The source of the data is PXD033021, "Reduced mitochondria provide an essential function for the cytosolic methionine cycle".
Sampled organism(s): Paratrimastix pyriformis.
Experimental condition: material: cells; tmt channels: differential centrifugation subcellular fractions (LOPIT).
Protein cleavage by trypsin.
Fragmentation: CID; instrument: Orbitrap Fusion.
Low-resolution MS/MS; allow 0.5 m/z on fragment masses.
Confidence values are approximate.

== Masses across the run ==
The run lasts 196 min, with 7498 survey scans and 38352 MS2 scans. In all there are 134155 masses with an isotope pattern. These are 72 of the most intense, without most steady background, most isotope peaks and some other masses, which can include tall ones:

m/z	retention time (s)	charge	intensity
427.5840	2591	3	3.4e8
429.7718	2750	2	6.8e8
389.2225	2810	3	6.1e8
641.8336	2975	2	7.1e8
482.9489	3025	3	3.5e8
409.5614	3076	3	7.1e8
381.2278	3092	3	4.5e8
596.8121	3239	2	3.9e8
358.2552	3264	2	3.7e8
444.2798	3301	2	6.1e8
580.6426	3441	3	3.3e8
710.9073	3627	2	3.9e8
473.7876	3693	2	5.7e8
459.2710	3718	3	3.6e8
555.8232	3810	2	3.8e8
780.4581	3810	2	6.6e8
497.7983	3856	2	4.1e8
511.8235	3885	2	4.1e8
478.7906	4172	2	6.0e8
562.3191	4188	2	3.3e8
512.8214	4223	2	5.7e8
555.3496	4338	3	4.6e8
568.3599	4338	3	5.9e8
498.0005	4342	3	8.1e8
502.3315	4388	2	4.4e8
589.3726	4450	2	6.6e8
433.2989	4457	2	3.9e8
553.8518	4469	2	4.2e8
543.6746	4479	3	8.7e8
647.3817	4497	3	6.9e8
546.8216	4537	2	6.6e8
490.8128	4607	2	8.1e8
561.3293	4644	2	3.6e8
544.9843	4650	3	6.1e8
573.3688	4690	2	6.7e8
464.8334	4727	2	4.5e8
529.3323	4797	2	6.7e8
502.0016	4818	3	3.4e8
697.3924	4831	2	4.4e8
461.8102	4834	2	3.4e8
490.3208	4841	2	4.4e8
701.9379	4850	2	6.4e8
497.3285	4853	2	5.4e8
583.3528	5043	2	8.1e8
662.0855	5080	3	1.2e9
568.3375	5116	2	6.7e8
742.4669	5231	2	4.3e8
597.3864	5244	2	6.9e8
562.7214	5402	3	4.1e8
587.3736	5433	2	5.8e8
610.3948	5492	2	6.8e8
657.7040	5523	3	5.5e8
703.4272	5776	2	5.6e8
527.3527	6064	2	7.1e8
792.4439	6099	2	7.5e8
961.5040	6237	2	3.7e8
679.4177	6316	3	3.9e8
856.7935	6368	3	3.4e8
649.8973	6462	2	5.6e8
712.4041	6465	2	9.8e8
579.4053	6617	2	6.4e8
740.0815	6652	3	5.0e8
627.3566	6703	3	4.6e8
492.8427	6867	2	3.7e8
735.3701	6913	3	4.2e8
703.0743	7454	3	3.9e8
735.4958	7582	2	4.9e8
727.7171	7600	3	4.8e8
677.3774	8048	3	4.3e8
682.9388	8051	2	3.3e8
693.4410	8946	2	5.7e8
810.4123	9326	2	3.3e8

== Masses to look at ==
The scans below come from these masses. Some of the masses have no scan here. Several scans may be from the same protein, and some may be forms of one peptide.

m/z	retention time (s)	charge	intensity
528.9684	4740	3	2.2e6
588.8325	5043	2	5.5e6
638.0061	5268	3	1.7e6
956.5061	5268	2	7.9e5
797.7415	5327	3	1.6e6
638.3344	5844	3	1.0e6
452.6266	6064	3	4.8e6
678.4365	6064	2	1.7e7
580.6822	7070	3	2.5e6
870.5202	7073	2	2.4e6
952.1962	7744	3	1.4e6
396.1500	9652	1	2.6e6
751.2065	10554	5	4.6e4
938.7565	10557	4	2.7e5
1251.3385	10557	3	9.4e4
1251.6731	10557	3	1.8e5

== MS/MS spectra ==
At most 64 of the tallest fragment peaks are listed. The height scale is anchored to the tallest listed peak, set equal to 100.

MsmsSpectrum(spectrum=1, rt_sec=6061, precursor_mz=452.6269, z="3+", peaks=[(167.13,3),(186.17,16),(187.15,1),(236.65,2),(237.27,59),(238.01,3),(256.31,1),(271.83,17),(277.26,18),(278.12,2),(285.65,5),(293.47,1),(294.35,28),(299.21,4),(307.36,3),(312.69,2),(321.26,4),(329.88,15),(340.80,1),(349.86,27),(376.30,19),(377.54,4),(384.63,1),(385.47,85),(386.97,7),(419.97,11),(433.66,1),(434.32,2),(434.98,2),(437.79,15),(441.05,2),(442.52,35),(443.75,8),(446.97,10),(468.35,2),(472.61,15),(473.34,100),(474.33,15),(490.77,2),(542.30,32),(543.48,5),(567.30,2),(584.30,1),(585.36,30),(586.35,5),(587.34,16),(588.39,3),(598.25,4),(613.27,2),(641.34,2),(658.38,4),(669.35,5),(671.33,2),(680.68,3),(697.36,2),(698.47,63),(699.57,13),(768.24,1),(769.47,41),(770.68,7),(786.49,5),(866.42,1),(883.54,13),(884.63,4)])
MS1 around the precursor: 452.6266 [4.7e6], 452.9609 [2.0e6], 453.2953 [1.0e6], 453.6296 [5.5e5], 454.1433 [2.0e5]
Proposed peptide: (+229.16)-LEIIANPK(+229.16)
How sure: 0.99
From: UTP--glucose-1-phosphate uridylyltransferase (PAPYR_4416, A0ABQ8UMH6)
Annotation: {"y2": 473.34, "b5^2+": 385.47, "b4": 698.47, "y2^2+": 237.27, "b5": 769.47, "b6^2+": 442.52, "b3": 585.36, "y3^2+": 294.35, "b4^2+": 349.86, "y1": 376.30, "y3": 587.34, "y2 isotope": 474.33, "y4^2+": 329.88, "b4 isotope": 699.57, "b6": 883.54, "parent-H2O^3+": 446.97, "b3 isotope": 586.35, "y4": 658.38, "y3 isotope": 588.39}

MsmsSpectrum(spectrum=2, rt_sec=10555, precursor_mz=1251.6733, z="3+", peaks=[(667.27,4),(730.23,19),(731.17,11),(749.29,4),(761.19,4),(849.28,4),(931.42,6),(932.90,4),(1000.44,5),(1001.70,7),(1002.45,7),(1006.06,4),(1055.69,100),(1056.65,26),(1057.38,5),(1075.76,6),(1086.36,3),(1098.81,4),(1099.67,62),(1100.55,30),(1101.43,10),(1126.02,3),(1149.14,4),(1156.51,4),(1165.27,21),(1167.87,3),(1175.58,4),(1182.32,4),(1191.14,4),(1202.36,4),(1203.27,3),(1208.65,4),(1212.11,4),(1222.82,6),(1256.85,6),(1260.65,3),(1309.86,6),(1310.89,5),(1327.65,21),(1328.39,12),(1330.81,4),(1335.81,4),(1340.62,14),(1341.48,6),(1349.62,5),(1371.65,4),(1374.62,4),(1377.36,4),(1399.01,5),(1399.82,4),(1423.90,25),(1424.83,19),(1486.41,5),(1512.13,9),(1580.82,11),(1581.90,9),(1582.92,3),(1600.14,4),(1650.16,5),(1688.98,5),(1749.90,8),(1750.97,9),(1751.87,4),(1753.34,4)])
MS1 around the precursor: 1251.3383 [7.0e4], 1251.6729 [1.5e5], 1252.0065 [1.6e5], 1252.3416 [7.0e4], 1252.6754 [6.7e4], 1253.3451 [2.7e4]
Proposed peptide: (+229.16)-LEWDQVVPLNPQTPGFVAFESLPEVPQEK(+229.16) picked at isotope +1
How sure: 0.70
Close rivals: (+229.16)-LEWDQVVPLN(+0.98)PQTPGFVAFESLPEVPQEK(+229.16) (0.15); other (0.15)
From: UTP--glucose-1-phosphate uridylyltransferase (PAPYR_4416, A0ABQ8UMH6)
Annotation (first sequence): {"y7": 1055.69, "b7": 1099.67, "b7 isotope": 1100.55, "y7 isotope": 1056.65, "b10": 1423.90, "y19^2+": 1165.27, "y22^2+": 1327.65, "y4": 730.23, "b10 isotope": 1424.83, "b22-H2O^2+": 1340.62, "y4 isotope": 731.17, "b25^2+": 1512.13, "b13 isotope": 1750.97, "b13": 1749.90, "b9": 1309.86, "b17^2+": 1075.76, "b9 isotope": 1310.89, "b28^2+": 1688.98}

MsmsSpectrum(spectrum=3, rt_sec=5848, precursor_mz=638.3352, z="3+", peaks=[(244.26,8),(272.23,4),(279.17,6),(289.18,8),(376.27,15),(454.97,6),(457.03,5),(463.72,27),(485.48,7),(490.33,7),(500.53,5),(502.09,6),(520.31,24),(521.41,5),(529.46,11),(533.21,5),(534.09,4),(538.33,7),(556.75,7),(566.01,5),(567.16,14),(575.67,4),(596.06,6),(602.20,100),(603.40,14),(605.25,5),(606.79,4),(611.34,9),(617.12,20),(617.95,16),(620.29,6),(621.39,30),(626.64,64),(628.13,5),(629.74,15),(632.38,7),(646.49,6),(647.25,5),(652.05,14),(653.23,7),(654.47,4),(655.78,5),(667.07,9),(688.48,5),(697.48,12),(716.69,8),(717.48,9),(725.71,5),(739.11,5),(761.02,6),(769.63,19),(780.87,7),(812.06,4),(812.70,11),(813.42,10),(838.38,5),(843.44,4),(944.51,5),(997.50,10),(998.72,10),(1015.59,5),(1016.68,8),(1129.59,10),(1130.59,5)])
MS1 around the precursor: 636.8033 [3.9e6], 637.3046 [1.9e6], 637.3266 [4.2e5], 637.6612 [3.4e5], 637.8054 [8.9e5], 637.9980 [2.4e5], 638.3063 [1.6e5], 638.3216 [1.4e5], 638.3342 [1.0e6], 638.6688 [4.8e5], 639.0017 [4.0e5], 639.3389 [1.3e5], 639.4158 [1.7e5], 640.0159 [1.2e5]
Proposed peptide: (+229.16)-LN(+0.98)GGLGTTMGC(+57.02)TGSK(+229.16)
How sure: 0.80
Close rivals: other (0.20)
From: UTP--glucose-1-phosphate uridylyltransferase (PAPYR_4416, A0ABQ8UMH6), if the peptide is right
Annotation: {"y4": 621.39, "b8-H2O^2+": 463.72, "y3": 520.31, "b14^2+": 769.63, "y1": 376.27, "b10^2+": 567.16, "b12^2+": 697.48, "b9-H2O^2+": 529.46, "y7^2+": 485.48, "b9^2+": 538.33, "y3 isotope": 521.41, "b8": 944.51, "y6": 838.38, "b7": 843.44}

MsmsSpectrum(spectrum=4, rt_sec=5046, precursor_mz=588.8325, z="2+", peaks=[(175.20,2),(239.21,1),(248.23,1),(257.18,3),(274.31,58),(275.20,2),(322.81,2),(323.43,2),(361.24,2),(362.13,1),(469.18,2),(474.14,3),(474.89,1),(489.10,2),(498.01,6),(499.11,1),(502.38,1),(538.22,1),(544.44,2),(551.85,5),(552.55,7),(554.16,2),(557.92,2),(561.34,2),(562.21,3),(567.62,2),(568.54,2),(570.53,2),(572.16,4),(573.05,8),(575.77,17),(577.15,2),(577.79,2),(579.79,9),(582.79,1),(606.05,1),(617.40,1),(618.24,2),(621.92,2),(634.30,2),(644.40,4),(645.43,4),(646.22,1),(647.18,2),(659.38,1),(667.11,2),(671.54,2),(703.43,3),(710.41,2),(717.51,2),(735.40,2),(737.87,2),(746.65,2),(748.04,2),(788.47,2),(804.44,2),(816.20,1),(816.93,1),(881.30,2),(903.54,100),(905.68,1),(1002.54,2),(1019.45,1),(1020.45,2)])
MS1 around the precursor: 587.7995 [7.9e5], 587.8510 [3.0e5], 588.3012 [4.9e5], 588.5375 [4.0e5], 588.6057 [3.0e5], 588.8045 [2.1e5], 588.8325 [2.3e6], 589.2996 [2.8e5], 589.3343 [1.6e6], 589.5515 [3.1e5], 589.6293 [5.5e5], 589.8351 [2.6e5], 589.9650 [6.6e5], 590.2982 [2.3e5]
Proposed peptide: (+229.16)-MLSGVADVR
How sure: 0.75
Close rivals: other (0.25)
From: UTP--glucose-1-phosphate uridylyltransferase (PAPYR_4416, A0ABQ8UMH6), if the peptide is right
Annotation: {"b7": 903.54, "y2": 274.31, "parent-H2O^2+": 579.79, "y7": 703.43, "y2-NH3": 257.18, "b3": 561.34, "b1": 361.24, "y1": 175.20}

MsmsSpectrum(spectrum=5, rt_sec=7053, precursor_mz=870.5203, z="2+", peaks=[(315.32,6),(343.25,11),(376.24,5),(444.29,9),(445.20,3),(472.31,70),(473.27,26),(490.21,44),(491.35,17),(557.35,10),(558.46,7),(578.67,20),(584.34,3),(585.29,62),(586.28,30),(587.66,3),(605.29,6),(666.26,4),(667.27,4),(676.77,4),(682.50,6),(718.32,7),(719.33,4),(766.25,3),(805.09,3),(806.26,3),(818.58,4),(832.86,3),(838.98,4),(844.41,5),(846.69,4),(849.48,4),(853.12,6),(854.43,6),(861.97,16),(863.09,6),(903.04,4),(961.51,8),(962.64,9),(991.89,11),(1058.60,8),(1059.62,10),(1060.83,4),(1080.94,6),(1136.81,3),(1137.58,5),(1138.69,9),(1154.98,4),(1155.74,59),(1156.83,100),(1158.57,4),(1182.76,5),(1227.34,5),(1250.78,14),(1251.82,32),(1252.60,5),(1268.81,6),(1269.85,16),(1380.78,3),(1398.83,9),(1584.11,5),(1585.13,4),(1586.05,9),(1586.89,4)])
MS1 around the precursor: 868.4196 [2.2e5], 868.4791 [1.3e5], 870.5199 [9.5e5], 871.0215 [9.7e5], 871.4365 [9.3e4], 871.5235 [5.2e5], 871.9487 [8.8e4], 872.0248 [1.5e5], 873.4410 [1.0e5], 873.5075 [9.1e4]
Proposed peptide: (+229.16)-LELPPGSVLDNK(+229.16)
How sure: 0.99
From: UTP--glucose-1-phosphate uridylyltransferase (PAPYR_4416, A0ABQ8UMH6)
Annotation: {"b2": 472.31, "b3": 585.29, "y9": 1155.74, "y2": 490.21, "b3 isotope": 586.28, "b2 isotope": 473.27, "y9^2+": 578.67, "y2 isotope": 491.35, "b10": 1250.78, "b1": 343.25, "a3": 557.35, "y9-NH3": 1138.69, "a2": 444.29, "y7": 961.51, "y8": 1058.60, "y4": 718.32, "b4": 682.50, "y10": 1268.81, "a1": 315.32, "y3": 605.29, "y9-H2O": 1137.58, "y1": 376.24, "y4 isotope": 719.33, "b6-H2O": 818.58, "y11-NH3": 1380.78}

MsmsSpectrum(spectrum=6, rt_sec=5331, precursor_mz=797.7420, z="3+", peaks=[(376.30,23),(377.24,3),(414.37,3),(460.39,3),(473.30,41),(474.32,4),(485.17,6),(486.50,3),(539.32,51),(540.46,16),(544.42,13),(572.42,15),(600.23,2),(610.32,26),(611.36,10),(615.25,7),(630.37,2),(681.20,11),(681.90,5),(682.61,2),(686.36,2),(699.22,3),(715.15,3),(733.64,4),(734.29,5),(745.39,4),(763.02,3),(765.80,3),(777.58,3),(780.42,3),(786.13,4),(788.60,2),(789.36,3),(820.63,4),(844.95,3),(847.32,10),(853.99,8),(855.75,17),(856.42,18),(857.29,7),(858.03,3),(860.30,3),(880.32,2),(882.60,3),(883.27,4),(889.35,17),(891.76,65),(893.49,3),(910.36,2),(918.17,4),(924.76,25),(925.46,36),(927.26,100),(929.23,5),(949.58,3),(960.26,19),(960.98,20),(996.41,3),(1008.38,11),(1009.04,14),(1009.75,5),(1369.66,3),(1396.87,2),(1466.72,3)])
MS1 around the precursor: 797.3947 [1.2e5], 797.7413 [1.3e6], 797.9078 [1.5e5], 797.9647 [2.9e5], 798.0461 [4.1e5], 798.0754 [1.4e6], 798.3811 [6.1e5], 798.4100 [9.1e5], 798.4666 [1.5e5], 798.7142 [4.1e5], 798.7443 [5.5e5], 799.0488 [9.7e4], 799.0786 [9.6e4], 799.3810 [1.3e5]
Proposed peptide: (+229.16)-LAASPQQPDEEEDAAAYK(+229.16)
How sure: 0.99
From: Flagellar associated protein (PAPYR_10149, A0ABQ8U6K7)
Annotation: {"b16^2+": 927.26, "b15^2+": 891.76, "y2": 539.32, "b7": 925.46, "y3": 610.32, "y1": 376.30, "b14^2+": 855.75, "y2 isotope": 540.46, "b4": 572.42, "a4": 544.42, "b17^2+": 1008.38, "y4": 681.20, "b14-H2O^2+ or b14-NH3^2+": 847.32, "y3 isotope": 611.36, "b3": 485.17, "b6-NH3": 780.42, "y1 isotope": 377.24, "y7": 996.41, "b12^2+": 763.02, "b2": 414.37, "y10": 1369.66, "y11": 1466.72, "y14^2+": 910.36}

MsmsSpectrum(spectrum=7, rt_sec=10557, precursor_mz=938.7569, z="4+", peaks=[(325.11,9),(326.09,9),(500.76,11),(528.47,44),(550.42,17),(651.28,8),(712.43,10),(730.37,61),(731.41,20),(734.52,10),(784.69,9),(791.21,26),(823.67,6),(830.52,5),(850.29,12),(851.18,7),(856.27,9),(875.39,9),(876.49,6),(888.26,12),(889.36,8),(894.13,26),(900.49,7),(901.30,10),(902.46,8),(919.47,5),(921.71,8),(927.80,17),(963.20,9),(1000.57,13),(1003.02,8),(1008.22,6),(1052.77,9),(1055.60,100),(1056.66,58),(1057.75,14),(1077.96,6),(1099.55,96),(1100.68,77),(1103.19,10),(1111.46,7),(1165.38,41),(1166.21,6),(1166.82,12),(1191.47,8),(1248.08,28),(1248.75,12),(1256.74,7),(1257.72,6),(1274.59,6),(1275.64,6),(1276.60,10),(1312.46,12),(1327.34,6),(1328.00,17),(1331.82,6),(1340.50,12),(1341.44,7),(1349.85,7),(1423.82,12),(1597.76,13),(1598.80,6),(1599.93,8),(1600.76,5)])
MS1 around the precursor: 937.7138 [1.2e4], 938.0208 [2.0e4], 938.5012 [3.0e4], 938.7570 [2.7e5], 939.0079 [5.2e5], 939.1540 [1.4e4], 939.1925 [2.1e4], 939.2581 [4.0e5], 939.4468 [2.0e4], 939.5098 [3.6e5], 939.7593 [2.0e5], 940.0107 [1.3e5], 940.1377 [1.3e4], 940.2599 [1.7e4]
Proposed peptide: (+229.16)-LEWDQVVPLNPQTPGFVAFESLPEVPQEK(+229.16)
How sure: 0.90
From: UTP--glucose-1-phosphate uridylyltransferase (PAPYR_4416, A0ABQ8UMH6)
Annotation: {"y7": 1055.60, "b7": 1099.55, "b7 isotope": 1100.68, "y4": 730.37, "y7 isotope": 1056.66, "y7^2+": 528.47, "y19^2+": 1165.38, "y4 isotope": 731.41, "b7^2+": 550.42, "b6": 1000.57, "b22-H2O^2+": 1340.50, "b10": 1423.82, "b6^2+": 500.76, "y4-H2O or b10^2+": 712.43, "y17^2+": 1052.77, "y22^2+": 1327.34}

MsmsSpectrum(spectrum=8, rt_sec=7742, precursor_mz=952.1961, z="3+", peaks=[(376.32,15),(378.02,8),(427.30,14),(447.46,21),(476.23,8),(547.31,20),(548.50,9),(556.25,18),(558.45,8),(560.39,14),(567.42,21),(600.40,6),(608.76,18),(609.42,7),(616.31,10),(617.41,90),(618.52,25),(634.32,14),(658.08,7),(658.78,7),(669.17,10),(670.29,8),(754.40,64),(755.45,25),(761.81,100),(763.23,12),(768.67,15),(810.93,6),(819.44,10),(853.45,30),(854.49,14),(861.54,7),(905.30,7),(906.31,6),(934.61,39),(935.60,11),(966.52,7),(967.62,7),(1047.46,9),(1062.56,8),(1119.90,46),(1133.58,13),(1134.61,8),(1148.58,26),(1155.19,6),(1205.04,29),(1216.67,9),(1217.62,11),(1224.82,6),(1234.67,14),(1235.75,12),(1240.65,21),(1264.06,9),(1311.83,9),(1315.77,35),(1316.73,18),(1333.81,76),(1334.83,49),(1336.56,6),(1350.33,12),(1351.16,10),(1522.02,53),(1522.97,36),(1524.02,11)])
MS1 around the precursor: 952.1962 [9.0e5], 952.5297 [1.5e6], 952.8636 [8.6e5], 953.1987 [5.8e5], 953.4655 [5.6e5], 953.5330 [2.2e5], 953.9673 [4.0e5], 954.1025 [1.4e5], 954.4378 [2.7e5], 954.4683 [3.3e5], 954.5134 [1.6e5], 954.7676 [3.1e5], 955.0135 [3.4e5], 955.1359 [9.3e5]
Proposed peptide: (+229.16)-VFASQGDQATVPLSEEIVHGLAK(+229.16)
How sure: 0.99
From: UTP--glucose-1-phosphate uridylyltransferase (PAPYR_4416, A0ABQ8UMH6)
Annotation: {"y12^2+": 761.81, "y4": 617.41, "b11": 1333.81, "y5": 754.40, "y12": 1522.02, "b11 isotope": 1334.83, "b19^2+": 1119.90, "b7": 934.61, "y12 isotope": 1522.97, "b11-H2O": 1315.77, "y6": 853.45, "b21^2+": 1205.04, "b20^2+": 1148.58, "y4 isotope": 618.52, "y5 isotope": 755.45, "y2": 447.46, "b9^2+": 567.42, "b22^2+": 1240.65, "b3": 547.31, "b11-H2O isotope": 1316.73, "y1": 376.32, "y6 isotope": 854.49, "y3": 560.39, "b4": 634.32, "y6^2+": 427.30, "b10": 1234.67, "b9": 1133.58, "b10 isotope": 1235.75, "b7 isotope": 935.60, "b10-NH3": 1217.62, "b6": 819.44, "b4-H2O": 616.31, "b3 isotope": 548.50, "y10": 1311.83, "y22^2+": 1264.06, "b10-H2O": 1216.67, "y18^2+": 1047.46, "b9 isotope": 1134.61, "b8": 1062.56, "y5^2+": 378.02, "b2": 476.23, "y14^2+": 861.54, "y7": 966.52, "y9": 1224.82, "y13^2+": 810.93, "y4-NH3": 600.40}

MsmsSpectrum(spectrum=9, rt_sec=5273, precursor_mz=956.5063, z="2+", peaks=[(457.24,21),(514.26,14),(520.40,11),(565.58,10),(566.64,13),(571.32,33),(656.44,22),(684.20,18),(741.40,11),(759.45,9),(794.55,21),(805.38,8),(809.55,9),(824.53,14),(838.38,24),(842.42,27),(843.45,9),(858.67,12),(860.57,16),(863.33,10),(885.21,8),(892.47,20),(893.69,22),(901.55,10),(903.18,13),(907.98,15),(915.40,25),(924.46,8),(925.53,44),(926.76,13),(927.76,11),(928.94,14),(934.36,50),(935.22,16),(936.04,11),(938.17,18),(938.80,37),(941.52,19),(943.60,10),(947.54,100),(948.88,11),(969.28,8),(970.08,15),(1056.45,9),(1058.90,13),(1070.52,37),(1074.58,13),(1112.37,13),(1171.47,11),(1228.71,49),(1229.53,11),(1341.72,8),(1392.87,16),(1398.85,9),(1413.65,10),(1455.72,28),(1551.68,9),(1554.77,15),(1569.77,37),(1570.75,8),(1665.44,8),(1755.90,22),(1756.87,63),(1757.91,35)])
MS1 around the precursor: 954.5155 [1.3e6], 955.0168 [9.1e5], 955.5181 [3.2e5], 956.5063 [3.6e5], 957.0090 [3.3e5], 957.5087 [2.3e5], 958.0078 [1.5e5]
Proposed peptide: (+229.16)-LNGGLGTTMGC(+57.02)TGSK(+229.16)
How sure: 0.99
From: UTP--glucose-1-phosphate uridylyltransferase (PAPYR_4416, A0ABQ8UMH6)
Annotation: {"parent-H2O^2+": 947.54, "y10": 1228.71, "b8-H2O": 925.53, "y8": 1070.52, "y14": 1569.77, "b4": 571.32, "y13": 1455.72, "b7": 842.42, "y6": 838.38, "a5": 656.44, "b2": 457.24, "b7-H2O": 824.53, "b3": 514.26, "b9": 1074.58, "y10 isotope": 1229.53, "y9": 1171.47, "b6": 741.40, "y3": 520.40, "b8": 943.60, "b7 isotope": 843.45, "y14-H2O": 1551.68, "y11": 1341.72, "y14 isotope": 1570.75}

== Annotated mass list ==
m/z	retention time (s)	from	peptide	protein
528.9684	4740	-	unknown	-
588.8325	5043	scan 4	(+229.16)-MLSGVADVR (uncertain)	UTP--glucose-1-phosphate uridylyltransferase (A0ABQ8UMH6), if the peptide is right
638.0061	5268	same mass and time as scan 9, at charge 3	(+229.16)-LNGGLGTTMGC(+57.02)TGSK(+229.16)	UTP--glucose-1-phosphate uridylyltransferase (A0ABQ8UMH6)
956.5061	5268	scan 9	(+229.16)-LNGGLGTTMGC(+57.02)TGSK(+229.16)	UTP--glucose-1-phosphate uridylyltransferase (A0ABQ8UMH6)
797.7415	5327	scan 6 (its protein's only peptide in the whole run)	(+229.16)-LAASPQQPDEEEDAAAYK(+229.16)	Flagellar associated protein (A0ABQ8U6K7) (rests on one peptide)
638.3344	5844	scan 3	(+229.16)-LN(+0.98)GGLGTTMGC(+57.02)TGSK(+229.16) (uncertain)	UTP--glucose-1-phosphate uridylyltransferase (A0ABQ8UMH6), if the peptide is right
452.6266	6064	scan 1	(+229.16)-LEIIANPK(+229.16)	UTP--glucose-1-phosphate uridylyltransferase (A0ABQ8UMH6)
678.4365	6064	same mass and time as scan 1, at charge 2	(+229.16)-LEIIANPK(+229.16)	UTP--glucose-1-phosphate uridylyltransferase (A0ABQ8UMH6)
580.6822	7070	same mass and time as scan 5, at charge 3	(+229.16)-LELPPGSVLDNK(+229.16)	UTP--glucose-1-phosphate uridylyltransferase (A0ABQ8UMH6)
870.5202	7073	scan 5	(+229.16)-LELPPGSVLDNK(+229.16)	UTP--glucose-1-phosphate uridylyltransferase (A0ABQ8UMH6)
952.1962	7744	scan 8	(+229.16)-VFASQGDQATVPLSEEIVHGLAK(+229.16)	UTP--glucose-1-phosphate uridylyltransferase (A0ABQ8UMH6)
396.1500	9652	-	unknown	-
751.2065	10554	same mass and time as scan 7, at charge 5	(+229.16)-LEWDQVVPLNPQTPGFVAFESLPEVPQEK(+229.16)	UTP--glucose-1-phosphate uridylyltransferase (A0ABQ8UMH6)
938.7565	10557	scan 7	(+229.16)-LEWDQVVPLNPQTPGFVAFESLPEVPQEK(+229.16)	UTP--glucose-1-phosphate uridylyltransferase (A0ABQ8UMH6)
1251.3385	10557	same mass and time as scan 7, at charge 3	(+229.16)-LEWDQVVPLNPQTPGFVAFESLPEVPQEK(+229.16)	UTP--glucose-1-phosphate uridylyltransferase (A0ABQ8UMH6)
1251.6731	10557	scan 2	(+229.16)-LEWDQVVPLNPQTPGFVAFESLPEVPQEK(+229.16) picked at isotope +1 (uncertain)	UTP--glucose-1-phosphate uridylyltransferase (A0ABQ8UMH6)

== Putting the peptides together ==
- Scans 1, 2, 5, 7, 8 and 9: 5 peptides of UTP--glucose-1-phosphate uridylyltransferase (PAPYR_4416, A0ABQ8UMH6). These scans cover residues 40-68, 81-95, 309-316, 445-456 and 895-917 of its 969 residues. Scans 3 and 4 may belong here too.